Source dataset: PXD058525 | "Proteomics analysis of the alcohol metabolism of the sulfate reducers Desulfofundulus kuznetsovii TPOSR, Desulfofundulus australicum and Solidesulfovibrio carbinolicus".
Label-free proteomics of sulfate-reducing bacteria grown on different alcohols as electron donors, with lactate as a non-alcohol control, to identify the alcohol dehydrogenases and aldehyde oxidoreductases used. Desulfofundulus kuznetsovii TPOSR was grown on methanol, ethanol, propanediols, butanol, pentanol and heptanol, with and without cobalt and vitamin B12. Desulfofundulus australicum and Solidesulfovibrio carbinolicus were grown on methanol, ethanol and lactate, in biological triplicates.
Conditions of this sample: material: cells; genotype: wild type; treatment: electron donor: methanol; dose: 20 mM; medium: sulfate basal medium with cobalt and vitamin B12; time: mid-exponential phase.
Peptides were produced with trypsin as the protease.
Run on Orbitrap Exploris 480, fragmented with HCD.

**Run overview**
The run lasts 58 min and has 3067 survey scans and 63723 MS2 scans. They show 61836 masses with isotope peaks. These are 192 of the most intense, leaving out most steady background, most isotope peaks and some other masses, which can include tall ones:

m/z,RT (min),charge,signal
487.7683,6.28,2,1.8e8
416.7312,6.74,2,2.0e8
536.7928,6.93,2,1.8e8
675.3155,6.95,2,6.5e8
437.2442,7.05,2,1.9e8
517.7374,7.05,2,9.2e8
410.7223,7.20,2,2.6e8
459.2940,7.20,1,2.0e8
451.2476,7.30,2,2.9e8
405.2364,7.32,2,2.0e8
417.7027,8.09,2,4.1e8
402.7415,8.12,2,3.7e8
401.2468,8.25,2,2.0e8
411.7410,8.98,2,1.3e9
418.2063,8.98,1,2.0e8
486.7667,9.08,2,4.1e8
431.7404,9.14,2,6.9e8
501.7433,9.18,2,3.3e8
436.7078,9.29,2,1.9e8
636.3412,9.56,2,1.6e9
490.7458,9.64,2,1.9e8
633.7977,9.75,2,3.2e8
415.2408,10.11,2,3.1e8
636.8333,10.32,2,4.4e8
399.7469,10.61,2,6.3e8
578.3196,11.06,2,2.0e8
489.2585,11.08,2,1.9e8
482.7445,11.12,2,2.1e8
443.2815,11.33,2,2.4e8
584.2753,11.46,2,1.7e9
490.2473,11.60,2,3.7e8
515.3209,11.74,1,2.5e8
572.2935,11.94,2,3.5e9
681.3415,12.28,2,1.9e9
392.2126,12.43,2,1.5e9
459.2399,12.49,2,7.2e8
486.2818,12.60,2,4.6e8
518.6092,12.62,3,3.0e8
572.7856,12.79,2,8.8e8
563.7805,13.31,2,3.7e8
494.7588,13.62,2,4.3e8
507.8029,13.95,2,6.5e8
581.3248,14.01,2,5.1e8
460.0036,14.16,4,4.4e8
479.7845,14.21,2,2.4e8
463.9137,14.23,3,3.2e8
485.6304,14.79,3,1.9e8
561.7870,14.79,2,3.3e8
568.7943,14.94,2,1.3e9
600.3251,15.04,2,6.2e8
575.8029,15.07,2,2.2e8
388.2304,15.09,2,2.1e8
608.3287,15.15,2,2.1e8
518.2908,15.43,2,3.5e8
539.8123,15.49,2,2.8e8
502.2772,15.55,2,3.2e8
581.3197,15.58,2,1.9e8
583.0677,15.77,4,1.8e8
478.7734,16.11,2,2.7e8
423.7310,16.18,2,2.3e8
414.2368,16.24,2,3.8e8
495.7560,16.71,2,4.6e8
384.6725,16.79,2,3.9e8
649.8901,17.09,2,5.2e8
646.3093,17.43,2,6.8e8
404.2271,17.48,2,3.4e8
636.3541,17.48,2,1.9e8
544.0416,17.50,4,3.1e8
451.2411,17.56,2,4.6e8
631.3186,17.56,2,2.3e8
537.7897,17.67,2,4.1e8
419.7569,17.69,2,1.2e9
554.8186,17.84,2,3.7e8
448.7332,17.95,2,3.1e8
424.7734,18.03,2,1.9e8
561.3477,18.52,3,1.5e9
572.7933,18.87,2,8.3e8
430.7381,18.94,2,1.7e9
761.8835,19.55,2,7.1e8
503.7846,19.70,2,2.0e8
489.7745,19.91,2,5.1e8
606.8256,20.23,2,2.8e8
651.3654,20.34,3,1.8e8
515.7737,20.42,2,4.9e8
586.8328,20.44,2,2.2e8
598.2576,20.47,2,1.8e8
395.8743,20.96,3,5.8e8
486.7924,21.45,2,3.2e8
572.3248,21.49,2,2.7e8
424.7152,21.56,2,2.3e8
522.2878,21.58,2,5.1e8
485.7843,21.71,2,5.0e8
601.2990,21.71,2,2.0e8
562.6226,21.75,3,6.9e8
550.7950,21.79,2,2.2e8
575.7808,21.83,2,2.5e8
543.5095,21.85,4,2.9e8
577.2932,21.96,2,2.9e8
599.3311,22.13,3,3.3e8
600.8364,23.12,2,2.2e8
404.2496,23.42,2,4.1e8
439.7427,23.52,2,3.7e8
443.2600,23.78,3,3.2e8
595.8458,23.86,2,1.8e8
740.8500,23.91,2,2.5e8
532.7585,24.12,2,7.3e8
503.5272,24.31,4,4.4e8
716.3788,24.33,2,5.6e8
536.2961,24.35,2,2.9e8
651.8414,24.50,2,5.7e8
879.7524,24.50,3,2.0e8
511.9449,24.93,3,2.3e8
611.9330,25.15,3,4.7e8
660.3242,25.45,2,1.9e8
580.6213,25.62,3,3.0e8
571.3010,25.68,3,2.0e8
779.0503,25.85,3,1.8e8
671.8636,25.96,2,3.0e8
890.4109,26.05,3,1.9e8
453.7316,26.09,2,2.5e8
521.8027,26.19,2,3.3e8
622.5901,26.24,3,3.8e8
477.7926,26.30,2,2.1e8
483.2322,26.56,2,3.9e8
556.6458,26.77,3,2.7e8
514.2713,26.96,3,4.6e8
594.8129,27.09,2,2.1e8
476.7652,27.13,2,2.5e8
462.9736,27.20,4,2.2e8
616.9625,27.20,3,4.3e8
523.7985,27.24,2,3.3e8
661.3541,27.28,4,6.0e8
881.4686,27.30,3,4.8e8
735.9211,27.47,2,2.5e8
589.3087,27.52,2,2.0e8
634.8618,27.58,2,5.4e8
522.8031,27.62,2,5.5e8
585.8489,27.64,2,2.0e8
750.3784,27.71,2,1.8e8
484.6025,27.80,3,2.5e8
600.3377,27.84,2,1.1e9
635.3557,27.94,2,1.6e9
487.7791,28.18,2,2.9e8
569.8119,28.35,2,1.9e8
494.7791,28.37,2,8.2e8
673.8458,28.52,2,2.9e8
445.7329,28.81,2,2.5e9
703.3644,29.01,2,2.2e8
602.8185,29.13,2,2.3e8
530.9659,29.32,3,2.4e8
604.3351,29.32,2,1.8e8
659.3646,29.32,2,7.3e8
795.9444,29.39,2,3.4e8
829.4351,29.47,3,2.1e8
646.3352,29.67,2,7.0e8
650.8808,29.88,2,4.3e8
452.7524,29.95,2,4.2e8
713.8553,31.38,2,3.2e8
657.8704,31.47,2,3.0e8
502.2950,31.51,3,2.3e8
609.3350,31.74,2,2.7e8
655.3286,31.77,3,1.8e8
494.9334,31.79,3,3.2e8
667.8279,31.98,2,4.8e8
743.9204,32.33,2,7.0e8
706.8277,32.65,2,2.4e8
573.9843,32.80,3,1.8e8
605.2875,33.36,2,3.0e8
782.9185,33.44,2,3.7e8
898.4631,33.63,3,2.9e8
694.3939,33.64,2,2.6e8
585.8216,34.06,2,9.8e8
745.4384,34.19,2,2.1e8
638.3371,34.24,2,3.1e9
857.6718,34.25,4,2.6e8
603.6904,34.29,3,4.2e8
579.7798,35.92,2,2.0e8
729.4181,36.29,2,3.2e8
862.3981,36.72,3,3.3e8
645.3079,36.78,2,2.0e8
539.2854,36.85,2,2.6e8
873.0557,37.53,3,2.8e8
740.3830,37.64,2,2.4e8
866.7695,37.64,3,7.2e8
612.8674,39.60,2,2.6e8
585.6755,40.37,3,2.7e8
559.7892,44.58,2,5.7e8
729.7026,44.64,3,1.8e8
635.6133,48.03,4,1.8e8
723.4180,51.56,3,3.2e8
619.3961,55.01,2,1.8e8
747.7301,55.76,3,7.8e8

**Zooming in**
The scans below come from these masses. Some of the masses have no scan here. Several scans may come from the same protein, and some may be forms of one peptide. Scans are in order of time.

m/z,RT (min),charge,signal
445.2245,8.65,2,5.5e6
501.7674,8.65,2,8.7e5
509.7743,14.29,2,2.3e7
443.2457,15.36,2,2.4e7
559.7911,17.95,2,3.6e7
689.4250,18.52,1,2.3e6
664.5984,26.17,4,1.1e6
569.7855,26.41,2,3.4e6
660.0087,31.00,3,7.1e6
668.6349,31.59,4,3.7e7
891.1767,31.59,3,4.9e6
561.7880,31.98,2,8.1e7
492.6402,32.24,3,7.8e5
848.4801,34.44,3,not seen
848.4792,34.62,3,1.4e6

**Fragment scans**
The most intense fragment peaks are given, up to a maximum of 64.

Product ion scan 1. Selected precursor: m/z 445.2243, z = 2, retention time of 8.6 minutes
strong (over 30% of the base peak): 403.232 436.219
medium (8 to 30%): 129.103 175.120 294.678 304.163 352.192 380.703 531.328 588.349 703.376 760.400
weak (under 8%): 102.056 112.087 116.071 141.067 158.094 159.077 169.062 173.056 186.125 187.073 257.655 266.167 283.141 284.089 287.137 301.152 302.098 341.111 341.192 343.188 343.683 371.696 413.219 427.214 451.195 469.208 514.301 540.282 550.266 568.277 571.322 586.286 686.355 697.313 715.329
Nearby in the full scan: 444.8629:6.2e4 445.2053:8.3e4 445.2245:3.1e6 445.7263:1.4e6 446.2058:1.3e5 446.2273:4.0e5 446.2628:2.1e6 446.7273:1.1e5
Peptide call: EGDGKVER (confidence 99%)
Source protein: Pyridine nucleotide-disulfide oxidoreductase (C3Y92_14575, A0A4P6HMG7, Solidesulfovibrio carbinolicus)
Ions assigned:
a1: 102.056
imm R-NH3: 112.087
y1-NH3: 158.094
a2: 159.077
b2-H2O: 169.062
int(GD): 173.056
y1: 175.120
int(GK): 186.125
b2: 187.073
y4-NH3++: 257.655
y4++: 266.167
b3-H2O: 284.089
y2-NH3: 287.137
y5++: 294.678
int(DGK): 301.152
b3: 302.098
y2: 304.163
b4-H2O: 341.111
y6-H2O++: 343.188
y6-NH3++: 343.683
y6++: 352.192
y7-H2O++: 371.696
y7++: 380.703
y3: 403.232
precursor-H2O++: 436.219
b5-H2O: 469.208
y4-NH3: 514.301
y4: 531.328
b6-H2O: 568.277
y5-NH3: 571.322
b6: 586.286
y5: 588.349
y6-NH3: 686.355
b7-H2O: 697.313
y6: 703.376
b7: 715.329
y7: 760.400

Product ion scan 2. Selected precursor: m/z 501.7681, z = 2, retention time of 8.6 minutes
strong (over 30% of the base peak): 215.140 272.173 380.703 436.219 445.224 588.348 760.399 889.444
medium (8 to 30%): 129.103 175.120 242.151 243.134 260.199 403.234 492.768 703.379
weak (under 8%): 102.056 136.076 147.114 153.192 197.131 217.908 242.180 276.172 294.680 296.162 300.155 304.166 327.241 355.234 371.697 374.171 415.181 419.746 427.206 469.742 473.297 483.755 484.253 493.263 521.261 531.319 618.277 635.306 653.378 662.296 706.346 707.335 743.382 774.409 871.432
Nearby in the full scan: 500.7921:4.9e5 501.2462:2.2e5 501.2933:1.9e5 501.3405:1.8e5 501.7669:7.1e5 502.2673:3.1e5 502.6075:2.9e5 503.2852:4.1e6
Compared with scan 1, the neutral mass is about 113.09 Da heavier. The two peak together, so the shorter may have broken off the longer in the ion source. Recurring here: that scan's y2, y3, y4, y5, y5++, y6, y7 and y7++. Moved by the same mass: scan 1's b2 to 300.155 (b3 here), b3 to 415.181 (b4 here).
Peptide call: IEGDGKVER (confidence 99%)
Source protein: Pyridine nucleotide-disulfide oxidoreductase (C3Y92_14575, A0A4P6HMG7, Solidesulfovibrio carbinolicus)
Ions assigned:
imm E: 102.056
y1: 175.120
a2: 215.140
b2: 243.134
y5++: 294.680
b3: 300.155
y2: 304.166
y7-H2O++: 371.697
y7++: 380.703
y3: 403.234
b4: 415.181
y8-H2O++: 436.219
y8++: 445.224
precursor-H2O++: 492.768
y4: 531.319
y5: 588.348
y6: 703.379
y7-NH3: 743.382
y7: 760.399
y8-H2O: 871.432
y8: 889.444

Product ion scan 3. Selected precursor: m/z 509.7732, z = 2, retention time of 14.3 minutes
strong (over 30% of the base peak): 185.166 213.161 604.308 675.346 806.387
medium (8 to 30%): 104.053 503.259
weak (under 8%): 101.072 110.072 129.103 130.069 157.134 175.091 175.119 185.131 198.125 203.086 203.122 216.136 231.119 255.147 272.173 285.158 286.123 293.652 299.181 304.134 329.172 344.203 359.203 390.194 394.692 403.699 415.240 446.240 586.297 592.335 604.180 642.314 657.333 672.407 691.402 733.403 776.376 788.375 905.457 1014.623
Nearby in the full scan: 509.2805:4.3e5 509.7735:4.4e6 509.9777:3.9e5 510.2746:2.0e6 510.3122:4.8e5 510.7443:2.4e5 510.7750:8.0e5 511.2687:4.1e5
Peptide call: LVMATGSSPR (confidence 99%)
Source protein: Pyridine nucleotide-disulfide oxidoreductase (C3Y92_14575, A0A4P6HMG7, Solidesulfovibrio carbinolicus)
Ions assigned:
imm M: 104.053
int(MA-CO): 175.091
y1: 175.119
a2: 185.166
int(MA): 203.086
int(VM-CO): 203.122
b2: 213.161
int(VM): 231.119
y2-NH3: 255.147
y2: 272.173
int(MAT-H2O): 286.123
y6-H2O++: 293.652
int(MAT): 304.134
y7-H2O++: 329.172
b3: 344.203
y3: 359.203
y8-H2O++: 394.692
y8++: 403.699
b4: 415.240
y4: 446.240
y5: 503.259
y6-H2O: 586.297
y6: 604.308
y7-H2O: 657.333
y7: 675.346
y8-H2O: 788.375
y8: 806.387
y9: 905.457

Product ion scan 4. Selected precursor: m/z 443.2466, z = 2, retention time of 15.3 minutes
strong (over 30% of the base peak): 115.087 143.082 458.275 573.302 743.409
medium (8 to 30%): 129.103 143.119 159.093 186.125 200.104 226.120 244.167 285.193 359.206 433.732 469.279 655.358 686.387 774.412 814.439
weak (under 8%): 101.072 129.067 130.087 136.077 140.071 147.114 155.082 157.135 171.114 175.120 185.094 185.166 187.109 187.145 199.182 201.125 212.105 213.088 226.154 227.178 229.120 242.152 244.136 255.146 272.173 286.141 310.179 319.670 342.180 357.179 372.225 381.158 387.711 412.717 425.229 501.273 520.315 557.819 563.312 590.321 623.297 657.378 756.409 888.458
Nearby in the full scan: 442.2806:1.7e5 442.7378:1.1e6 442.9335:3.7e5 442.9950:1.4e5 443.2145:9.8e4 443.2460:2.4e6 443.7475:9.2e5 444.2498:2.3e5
Peptide call: AAGLDVSPR (confidence 99%)
Source protein: Pyridine nucleotide-disulfide oxidoreductase (C3Y92_14575, A0A4P6HMG7, Solidesulfovibrio carbinolicus)
Ions assigned:
int(AG-CO): 101.072
a2: 115.087
int(AG): 129.067
b2: 143.082
int(GL-CO): 143.119
int(GL): 171.114
y1: 175.120
int(SP): 185.094
int(VS): 187.109
b3: 200.104
int(LD-CO): 201.125
int(LD): 229.120
int(AGL): 242.152
y2-NH3: 255.146
y2: 272.173
int(GLD): 286.141
y3-NH3: 342.180
int(AGLD): 357.179
y3: 359.206
y4: 458.275
y5: 573.302
y6: 686.387
y7: 743.409
y8: 814.439
Likely also present: QTWPQPK (2+, m/z 442.74): y1 147.114, y2 244.167, y3 372.225, y4 469.279, y5 655.358, y6 756.409

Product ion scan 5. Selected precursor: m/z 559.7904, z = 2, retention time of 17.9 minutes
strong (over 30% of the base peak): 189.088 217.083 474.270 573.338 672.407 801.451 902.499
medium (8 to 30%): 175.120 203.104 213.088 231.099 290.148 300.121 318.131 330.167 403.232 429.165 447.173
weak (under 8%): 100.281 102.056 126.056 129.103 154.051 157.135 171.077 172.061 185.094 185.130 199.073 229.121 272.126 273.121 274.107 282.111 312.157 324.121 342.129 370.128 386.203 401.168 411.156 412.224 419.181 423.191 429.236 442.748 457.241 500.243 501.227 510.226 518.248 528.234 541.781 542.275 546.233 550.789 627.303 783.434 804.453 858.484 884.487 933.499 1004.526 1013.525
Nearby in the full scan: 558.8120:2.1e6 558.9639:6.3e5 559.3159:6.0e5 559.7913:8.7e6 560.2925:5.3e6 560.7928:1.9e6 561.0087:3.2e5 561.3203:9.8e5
Peptide call: SETEVVAIDR (confidence 99%)
Source protein: Pyridine nucleotide-disulfide oxidoreductase (C3Y92_14575, A0A4P6HMG7, Solidesulfovibrio carbinolicus)
Ions assigned:
imm E: 102.056
int(AI-CO): 157.135
y1: 175.120
int(AI): 185.130
a2: 189.088
b2-H2O: 199.073
int(ET-CO): 203.104
int(ET-H2O): 213.088
b2: 217.083
int(EV): 229.121
int(ET): 231.099
y2-NH3: 273.121
y2: 290.148
b3-H2O: 300.121
int(TEV-H2O): 312.157
b3: 318.131
int(TEV): 330.167
y3-NH3: 386.203
y3: 403.232
a4: 419.181
b4-H2O: 429.165
int(TEVV): 429.236
y8-H2O++: 442.748
b4: 447.173
y4-NH3: 457.241
y4: 474.270
b5-H2O: 528.234
precursor-H2O++: 550.789
y5: 573.338
b6-H2O: 627.303
y6: 672.407
y7-H2O: 783.434
y7: 801.451
y8-H2O: 884.487
y8: 902.499
y9-H2O: 1013.525

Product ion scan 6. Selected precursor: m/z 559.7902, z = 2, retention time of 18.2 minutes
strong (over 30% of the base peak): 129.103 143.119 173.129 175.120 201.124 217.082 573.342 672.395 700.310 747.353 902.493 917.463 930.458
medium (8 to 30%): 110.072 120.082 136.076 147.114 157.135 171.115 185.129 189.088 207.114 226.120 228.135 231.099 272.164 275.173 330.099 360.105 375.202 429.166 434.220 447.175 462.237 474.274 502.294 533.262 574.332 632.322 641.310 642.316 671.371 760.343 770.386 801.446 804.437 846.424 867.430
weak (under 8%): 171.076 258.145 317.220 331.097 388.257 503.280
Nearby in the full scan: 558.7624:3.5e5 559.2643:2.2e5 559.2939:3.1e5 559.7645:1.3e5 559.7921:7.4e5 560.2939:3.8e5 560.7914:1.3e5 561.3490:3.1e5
Same precursor as scan 5 and at about the same time. Recurring here: scan 5's b2, b4, y1, y4, y5, y6, y7 and y8.
Peptide call: SETEVVAIDR (confidence 99%)
Source protein: Pyridine nucleotide-disulfide oxidoreductase (C3Y92_14575, A0A4P6HMG7, Solidesulfovibrio carbinolicus)
Ions assigned:
y1: 175.120
a2: 189.088
b2: 217.082
b4-H2O: 429.166
b4: 447.175
y4: 474.274
y5: 573.342
y6: 672.395
y7: 801.446
y8: 902.493
Likely also present: SLAVDEDIQK (2+, m/z 559.29): y1 147.114, b2 201.124, b3 272.164, y2 275.173, y3 388.257, y4 503.280, y6 747.353, y7 846.424, y8 917.463

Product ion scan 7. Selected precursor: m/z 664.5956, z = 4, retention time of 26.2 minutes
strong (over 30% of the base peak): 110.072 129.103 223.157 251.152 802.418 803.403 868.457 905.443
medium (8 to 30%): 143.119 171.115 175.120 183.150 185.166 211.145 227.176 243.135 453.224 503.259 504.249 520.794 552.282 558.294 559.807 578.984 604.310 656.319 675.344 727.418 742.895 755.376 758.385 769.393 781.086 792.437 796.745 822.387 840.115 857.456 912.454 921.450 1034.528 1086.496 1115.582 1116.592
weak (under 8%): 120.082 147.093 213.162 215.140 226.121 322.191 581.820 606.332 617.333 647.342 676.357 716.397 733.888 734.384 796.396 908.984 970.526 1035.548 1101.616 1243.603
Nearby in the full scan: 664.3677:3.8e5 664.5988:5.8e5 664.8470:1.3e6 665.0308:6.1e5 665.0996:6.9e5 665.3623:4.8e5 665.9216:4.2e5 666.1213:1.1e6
Against scan 3, this peptide measures about 1636.82 Da heavier. Recurring here: scan 3's y1, y5, y6 and y7.
Peptide call: HLPTGREDVIPYDKLVM(ox)ATGSSPR (confidence 90%)
Source protein: Pyridine nucleotide-disulfide oxidoreductase (C3Y92_14575, A0A4P6HMG7, Solidesulfovibrio carbinolicus)
Ions assigned:
imm H: 110.072
y1: 175.120
int(LP-CO): 183.150
int(VI-CO): 185.166
int(LP): 211.145
int(VI): 213.162
a2: 223.157
b2: 251.152
y5: 503.259
int(PYDK): 504.249
b10++: 559.807
b15+++: 578.984
y11++: 581.820
y6: 604.310
int(PYDKL): 617.333
y7: 675.344
y8-CH4SO: 758.385
y14++: 769.393
y22+++: 802.418
y8: 822.387
y23+++: 840.115
y9-CH4SO: 857.456
b16-NH3++: 908.984
y9: 921.450
y10: 1034.528

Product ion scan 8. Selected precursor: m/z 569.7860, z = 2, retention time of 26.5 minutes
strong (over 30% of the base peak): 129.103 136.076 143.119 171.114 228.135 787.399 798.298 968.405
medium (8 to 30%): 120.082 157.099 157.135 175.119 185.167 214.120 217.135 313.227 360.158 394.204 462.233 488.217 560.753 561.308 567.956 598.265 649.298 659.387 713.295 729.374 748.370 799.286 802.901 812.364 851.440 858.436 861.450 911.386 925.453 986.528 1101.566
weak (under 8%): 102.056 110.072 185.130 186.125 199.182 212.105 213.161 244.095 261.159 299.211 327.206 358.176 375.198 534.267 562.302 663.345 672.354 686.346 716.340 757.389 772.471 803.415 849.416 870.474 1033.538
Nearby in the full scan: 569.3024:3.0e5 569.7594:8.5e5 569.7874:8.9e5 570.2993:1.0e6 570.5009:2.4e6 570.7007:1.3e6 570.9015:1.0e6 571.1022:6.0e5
Peptide call: GGVIVDEFM(ox)R (confidence 90%)
Source protein: Pyridine nucleotide-disulfide oxidoreductase (C3Y92_14575, A0A4P6HMG7, Solidesulfovibrio carbinolicus)
Ions assigned:
imm E: 102.056
imm F: 120.082
y1: 175.119
a3: 186.125
b3: 214.120
a4: 299.211
b4: 327.206
y4-CH4SO: 534.267
y4: 598.265
y5-CH4SO: 649.298
y5: 713.295
y6-CH4SO: 748.370
y6: 812.364
y7-CH4SO: 861.450
y7: 925.453

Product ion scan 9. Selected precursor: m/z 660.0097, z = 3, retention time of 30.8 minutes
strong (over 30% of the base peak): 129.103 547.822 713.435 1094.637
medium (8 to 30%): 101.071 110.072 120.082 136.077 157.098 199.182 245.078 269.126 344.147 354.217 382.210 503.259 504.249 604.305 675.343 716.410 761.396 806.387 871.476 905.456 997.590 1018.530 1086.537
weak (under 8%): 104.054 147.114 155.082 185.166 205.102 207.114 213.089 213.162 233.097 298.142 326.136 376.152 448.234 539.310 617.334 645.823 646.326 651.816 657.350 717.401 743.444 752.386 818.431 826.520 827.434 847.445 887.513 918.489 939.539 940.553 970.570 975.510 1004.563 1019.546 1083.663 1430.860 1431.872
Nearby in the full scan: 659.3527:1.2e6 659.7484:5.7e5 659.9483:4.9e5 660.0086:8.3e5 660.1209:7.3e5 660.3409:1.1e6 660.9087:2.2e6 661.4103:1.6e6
Against scan 3, the neutral mass is about 959.48 Da heavier. Recurring here: that scan's y5, y6, y7, y8 and y9.
Peptide call: EDVIPYDKLVMATGSSPR (confidence 99%)
Source protein: Pyridine nucleotide-disulfide oxidoreductase (C3Y92_14575, A0A4P6HMG7, Solidesulfovibrio carbinolicus)
Ions assigned:
imm M: 104.054
imm Y: 136.077
b2: 245.078
b3-H2O: 326.136
b3: 344.147
int(PYD): 376.152
y5: 503.259
int(PYDK): 504.249
y6: 604.305
int(PYDKL): 617.334
y7: 675.343
y14-H2O++: 752.386
y14++: 761.396
y8: 806.387
y9: 905.456
y10: 1018.530
Likely also present: GVQTMIEGPGHVPLHLVQGQIQGIK (4+, m/z 659.87): y1 147.114, b2 157.098, y7 743.444, y9 970.570, y10 1083.663, y13 1430.860

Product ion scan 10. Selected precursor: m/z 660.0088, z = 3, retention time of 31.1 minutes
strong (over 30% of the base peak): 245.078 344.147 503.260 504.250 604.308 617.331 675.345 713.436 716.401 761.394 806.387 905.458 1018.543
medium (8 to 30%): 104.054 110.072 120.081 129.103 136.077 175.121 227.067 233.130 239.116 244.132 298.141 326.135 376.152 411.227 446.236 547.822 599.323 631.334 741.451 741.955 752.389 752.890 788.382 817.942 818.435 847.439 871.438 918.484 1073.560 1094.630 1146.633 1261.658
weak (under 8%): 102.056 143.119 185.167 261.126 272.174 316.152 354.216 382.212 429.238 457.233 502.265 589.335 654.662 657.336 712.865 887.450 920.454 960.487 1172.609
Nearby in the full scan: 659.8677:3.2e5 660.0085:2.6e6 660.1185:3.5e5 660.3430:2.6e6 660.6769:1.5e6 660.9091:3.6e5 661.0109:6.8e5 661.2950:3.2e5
Same precursor as scan 9 and at about the same time. Shared peaks include that scan's b3, y5, y6, y7, y8, y9, y10 and y14++.
Peptide call: EDVIPYDKLVMATGSSPR (confidence 99%)
Source protein: Pyridine nucleotide-disulfide oxidoreductase (C3Y92_14575, A0A4P6HMG7, Solidesulfovibrio carbinolicus)
Ions assigned:
a1: 102.056
imm M: 104.054
imm Y: 136.077
y1: 175.121
b2-H2O: 227.067
int(PY-CO): 233.130
int(DK): 244.132
b2: 245.078
int(PY): 261.126
y2: 272.174
a3: 316.152
b3-H2O: 326.135
b3: 344.147
int(PYD): 376.152
a4: 429.238
y4: 446.236
b4: 457.233
y5: 503.260
int(PYDK): 504.250
y6: 604.308
int(PYDKL): 617.331
y12++: 631.334
y7-H2O: 657.336
y7: 675.345
y13++: 712.865
int(PYDKLV): 716.401
y14-H2O++: 752.389
y14-NH3++: 752.890
y14++: 761.394
y8-H2O: 788.382
y8: 806.387
y15++: 817.942
y9-H2O: 887.450
y9: 905.458
b8: 960.487
y10: 1018.543
b9: 1073.560
y11: 1146.633
b10: 1172.609
y12: 1261.658

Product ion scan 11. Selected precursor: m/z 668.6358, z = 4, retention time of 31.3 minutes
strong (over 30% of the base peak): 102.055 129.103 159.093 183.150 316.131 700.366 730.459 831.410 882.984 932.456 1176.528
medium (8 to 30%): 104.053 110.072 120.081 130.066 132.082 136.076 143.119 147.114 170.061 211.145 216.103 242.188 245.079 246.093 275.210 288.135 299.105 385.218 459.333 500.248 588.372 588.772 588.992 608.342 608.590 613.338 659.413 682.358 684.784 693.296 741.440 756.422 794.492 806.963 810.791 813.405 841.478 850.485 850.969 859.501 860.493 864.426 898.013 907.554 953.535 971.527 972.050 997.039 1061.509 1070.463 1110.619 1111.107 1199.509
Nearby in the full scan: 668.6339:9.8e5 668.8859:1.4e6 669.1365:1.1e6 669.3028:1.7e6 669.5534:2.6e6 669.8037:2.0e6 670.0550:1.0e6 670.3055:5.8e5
Peptide call: KLPIAGVDLPGVHTVDSLEAAEAIKK (confidence 99%)
Source protein: Pyridine nucleotide-disulfide oxidoreductase (C3Y92_14575, A0A4P6HMG7, Solidesulfovibrio carbinolicus)
Ions assigned:
imm E: 102.055
imm H: 110.072
y1-H2O: 129.103
y1: 147.114
b2: 242.188
y2: 275.210
y4: 459.333
y5: 588.372
y17+++: 588.992
y24++++: 608.342
y24++++ M+1: 608.590
y6: 659.413
y7: 730.459
y14++: 756.422
b8: 794.492
b16++: 806.963
y24+++: 810.791
y8-H2O: 841.478
b17++: 850.485
y8: 859.501
y17++: 882.984
b18-H2O++: 898.013
b9: 907.554
b19++: 971.527
y19++: 997.039
y22++: 1110.619
Likely also present: WEIDPSHAYNDGIDETMSIDHTK (4+, m/z 669.30): b2 316.131, y4 500.248, y5 613.338, y6 700.366, y7 831.410, y8 932.456, y9 1061.509, y10 1176.528

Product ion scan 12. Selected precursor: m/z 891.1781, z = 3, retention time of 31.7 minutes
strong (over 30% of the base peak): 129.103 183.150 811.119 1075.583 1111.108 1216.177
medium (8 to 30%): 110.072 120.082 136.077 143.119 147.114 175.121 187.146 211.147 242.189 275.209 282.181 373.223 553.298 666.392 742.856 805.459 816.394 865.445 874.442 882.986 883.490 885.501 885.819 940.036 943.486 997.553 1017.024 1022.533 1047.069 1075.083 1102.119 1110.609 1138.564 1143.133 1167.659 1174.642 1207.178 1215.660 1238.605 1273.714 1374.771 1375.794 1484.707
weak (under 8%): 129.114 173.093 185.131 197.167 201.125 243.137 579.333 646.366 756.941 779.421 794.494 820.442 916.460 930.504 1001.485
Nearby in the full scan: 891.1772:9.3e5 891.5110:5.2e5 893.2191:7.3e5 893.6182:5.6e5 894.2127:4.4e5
Same neutral mass as scan 11, in a different charge state and at about the same time. Shared peaks include that scan's b2, y1, y2, y17++ and y22++.
Peptide call: KLPIAGVDLPGVHTVDSLEAAEAIKK (confidence 90%)
Source protein: Pyridine nucleotide-disulfide oxidoreductase (C3Y92_14575, A0A4P6HMG7, Solidesulfovibrio carbinolicus)
Ions assigned:
imm H: 110.072
y1-H2O: 129.103
y1: 147.114
b2: 242.189
y2: 275.209
b6-NH3++: 282.181
y17++: 882.986
precursor-NH3+++: 885.501
y21++: 1075.083
y22++: 1110.609
y22++ M+1: 1111.108
y11: 1174.642
y12: 1273.714
y13: 1374.771

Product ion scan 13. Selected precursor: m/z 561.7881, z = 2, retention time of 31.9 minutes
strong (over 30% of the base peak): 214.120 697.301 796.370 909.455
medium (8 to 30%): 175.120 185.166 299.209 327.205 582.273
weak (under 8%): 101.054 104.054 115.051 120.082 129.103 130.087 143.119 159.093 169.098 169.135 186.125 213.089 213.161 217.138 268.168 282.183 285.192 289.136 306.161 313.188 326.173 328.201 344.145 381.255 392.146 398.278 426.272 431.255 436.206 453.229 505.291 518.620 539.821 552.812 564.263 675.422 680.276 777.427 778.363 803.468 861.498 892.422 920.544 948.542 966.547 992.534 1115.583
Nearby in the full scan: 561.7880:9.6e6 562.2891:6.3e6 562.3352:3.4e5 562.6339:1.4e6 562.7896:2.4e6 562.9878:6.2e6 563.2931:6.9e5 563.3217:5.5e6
Relative to scan 8, this peptide measures about 16.00 Da lighter. The peaks in common include that scan's b3, b4 and y1. Shifted by that mass: scan 8's y4 to 582.273, y5 to 697.301, y6 to 796.370, y7 to 909.455.
Peptide call: GGVIVDEFMR (confidence 99%)
Source protein: Pyridine nucleotide-disulfide oxidoreductase (C3Y92_14575, A0A4P6HMG7, Solidesulfovibrio carbinolicus)
Ions assigned:
imm M: 104.054
b2: 115.051
imm F: 120.082
y1: 175.120
int(VI-CO): 185.166
a3: 186.125
int(VI): 213.161
b3: 214.120
y2-NH3: 289.136
a4: 299.209
y2: 306.161
b4: 327.205
int(VDE): 344.145
int(DEF): 392.146
a5: 398.278
b5: 426.272
y3-NH3: 436.206
y3: 453.229
y4-H2O: 564.263
y4: 582.273
y5-NH3: 680.276
y5: 697.301
y6-H2O: 778.363
y6: 796.370
y7-NH3: 892.422
y7: 909.455

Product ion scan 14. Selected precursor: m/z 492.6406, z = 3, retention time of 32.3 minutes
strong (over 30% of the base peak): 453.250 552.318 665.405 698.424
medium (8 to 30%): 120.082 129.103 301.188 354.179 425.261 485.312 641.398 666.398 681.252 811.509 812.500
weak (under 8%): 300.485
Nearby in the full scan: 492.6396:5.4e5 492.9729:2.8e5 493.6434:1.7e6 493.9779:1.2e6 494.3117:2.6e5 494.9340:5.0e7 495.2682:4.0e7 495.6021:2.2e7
Peptide call: PQQVVIIGGVALGPK (confidence 99%)
Source protein: Pyridine nucleotide-disulfide oxidoreductase (C3Y92_14575, A0A4P6HMG7, Solidesulfovibrio carbinolicus)
Ions assigned:
y1-H2O: 129.103
y3: 301.188
b3: 354.179
b4: 453.250
y5: 485.312
b5: 552.318
y7: 641.398
b6: 665.405
y8: 698.424
y9: 811.509

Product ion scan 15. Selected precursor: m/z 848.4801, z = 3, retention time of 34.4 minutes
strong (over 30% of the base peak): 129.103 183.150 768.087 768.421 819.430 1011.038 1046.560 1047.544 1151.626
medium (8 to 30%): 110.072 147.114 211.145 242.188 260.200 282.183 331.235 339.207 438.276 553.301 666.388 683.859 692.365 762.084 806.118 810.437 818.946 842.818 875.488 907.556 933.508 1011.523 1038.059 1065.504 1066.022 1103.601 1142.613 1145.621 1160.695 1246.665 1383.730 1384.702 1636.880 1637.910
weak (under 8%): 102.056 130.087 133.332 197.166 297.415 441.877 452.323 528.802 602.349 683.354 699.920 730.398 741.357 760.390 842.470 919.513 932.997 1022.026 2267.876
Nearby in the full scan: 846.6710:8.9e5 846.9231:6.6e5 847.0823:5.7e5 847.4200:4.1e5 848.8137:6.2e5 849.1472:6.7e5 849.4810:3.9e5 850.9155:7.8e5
Against scan 12, this peptide measures about 128.09 Da lighter. The peaks in common include that scan's b2 and y1. Moved by the same mass, divided by the ion's charge: that scan's y12 to 1145.621 (y11 here), y13 to 1246.665 (y12 here), y17++ to 818.946 (y16++ here), y21++ to 1011.038 (y20++ here), y22++ to 1046.560 (y21++ here).
Peptide call: KLPIAGVDLPGVHTVDSLEAAEAIK (confidence 99%)
Source protein: Pyridine nucleotide-disulfide oxidoreductase (C3Y92_14575, A0A4P6HMG7, Solidesulfovibrio carbinolicus)
Ions assigned:
imm E: 102.056
imm H: 110.072
y1-H2O: 129.103
y1-NH3: 130.087
y1: 147.114
int(LP-CO): 183.150
int(LP): 211.145
b2: 242.188
y2: 260.200
b6-NH3++: 282.183
y3: 331.235
int(PIAG): 339.207
int(PIAGV): 438.276
b4: 452.323
int(PIAGVD): 553.301
y6: 602.349
y13-H2O++: 683.354
y13-NH3++: 683.859
y13++: 692.365
b14++: 699.920
y23+++: 768.087
y23+++ M+1: 768.421
y16-NH3++: 810.437
y16++: 818.946
precursor-H2O+++: 842.470
precursor-NH3+++: 842.818
y17++: 875.488
b9: 907.556
y18++: 932.997
y20++: 1011.038
y21-NH3++: 1038.059
y21++: 1046.560
b23++: 1142.613
y11: 1145.621
y23++: 1151.626
b12: 1160.695
y12: 1246.665
y13: 1383.730
y16: 1636.880

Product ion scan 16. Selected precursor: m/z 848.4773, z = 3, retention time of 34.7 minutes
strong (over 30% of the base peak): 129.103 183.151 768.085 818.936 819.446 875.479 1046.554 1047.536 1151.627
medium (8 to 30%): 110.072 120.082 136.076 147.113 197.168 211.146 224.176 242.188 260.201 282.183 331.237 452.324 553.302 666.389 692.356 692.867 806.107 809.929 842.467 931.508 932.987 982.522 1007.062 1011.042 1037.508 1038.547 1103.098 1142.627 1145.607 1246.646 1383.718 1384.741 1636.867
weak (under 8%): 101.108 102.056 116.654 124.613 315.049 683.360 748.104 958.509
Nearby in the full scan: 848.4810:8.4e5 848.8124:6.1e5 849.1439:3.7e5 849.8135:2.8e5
The same precursor as scan 15 and at about the same time. The peaks in common include that scan's y13++, y16, y16++, y17++, y18++, y20++, y23++ and y23+++.
Peptide call: KLPIAGVDLPGVHTVDSLEAAEAIK (confidence 99%)
Source protein: Pyridine nucleotide-disulfide oxidoreductase (C3Y92_14575, A0A4P6HMG7, Solidesulfovibrio carbinolicus)
Ions assigned:
a1: 101.108
imm E: 102.056
imm H: 110.072
y1-H2O: 129.103
y1: 147.113
int(LP-CO): 183.151
int(LP): 211.146
b2-H2O: 224.176
b2: 242.188
y2: 260.201
b6-NH3++: 282.183
y3: 331.237
b4: 452.324
int(PIAGVD): 553.302
y13-H2O++: 683.360
y13++: 692.356
y23+++: 768.085
y16-H2O++: 809.929
y16++: 818.936
precursor-H2O+++: 842.467
y17++: 875.479
y9: 931.508
y18++: 932.987
y19++: 982.522
b20++: 1007.062
y20++: 1011.042
y10: 1046.554
y22++: 1103.098
b23++: 1142.627
y11: 1145.607
y23++: 1151.627
y12: 1246.646
y13: 1383.718
y16: 1636.867

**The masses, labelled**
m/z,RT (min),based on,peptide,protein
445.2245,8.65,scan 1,EGDGKVER,Pyridine nucleotide-disulfide oxidoreductase (A0A4P6HMG7)
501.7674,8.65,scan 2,IEGDGKVER,Pyridine nucleotide-disulfide oxidoreductase (A0A4P6HMG7)
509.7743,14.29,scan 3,LVMATGSSPR,Pyridine nucleotide-disulfide oxidoreductase (A0A4P6HMG7)
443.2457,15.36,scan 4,AAGLDVSPR,Pyridine nucleotide-disulfide oxidoreductase (A0A4P6HMG7)
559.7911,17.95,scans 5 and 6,SETEVVAIDR,Pyridine nucleotide-disulfide oxidoreductase (A0A4P6HMG7)
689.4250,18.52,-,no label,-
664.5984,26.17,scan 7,HLPTGREDVIPYDKLVM(ox)ATGSSPR,Pyridine nucleotide-disulfide oxidoreductase (A0A4P6HMG7)
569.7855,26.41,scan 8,GGVIVDEFM(ox)R,Pyridine nucleotide-disulfide oxidoreductase (A0A4P6HMG7)
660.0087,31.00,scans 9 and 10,EDVIPYDKLVMATGSSPR,Pyridine nucleotide-disulfide oxidoreductase (A0A4P6HMG7)
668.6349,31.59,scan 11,KLPIAGVDLPGVHTVDSLEAAEAIKK,Pyridine nucleotide-disulfide oxidoreductase (A0A4P6HMG7)
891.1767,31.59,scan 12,KLPIAGVDLPGVHTVDSLEAAEAIKK,Pyridine nucleotide-disulfide oxidoreductase (A0A4P6HMG7)
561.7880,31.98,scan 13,GGVIVDEFMR,Pyridine nucleotide-disulfide oxidoreductase (A0A4P6HMG7)
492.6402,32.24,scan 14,PQQVVIIGGVALGPK,Pyridine nucleotide-disulfide oxidoreductase (A0A4P6HMG7)
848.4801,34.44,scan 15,KLPIAGVDLPGVHTVDSLEAAEAIK,Pyridine nucleotide-disulfide oxidoreductase (A0A4P6HMG7)
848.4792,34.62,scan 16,KLPIAGVDLPGVHTVDSLEAAEAIK,Pyridine nucleotide-disulfide oxidoreductase (A0A4P6HMG7)

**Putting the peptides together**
- Scans 1, 2, 3, 4, 5, 6, 7, 8, 9, 10, 11, 12, 13, 14, 15 and 16: 11 peptides of Pyridine nucleotide-disulfide oxidoreductase (C3Y92_14575, A0A4P6HMG7, Solidesulfovibrio carbinolicus). These scans cover residues 2-16, 84-93, 102-151, 227-235 and 263-281 of its 567 residues.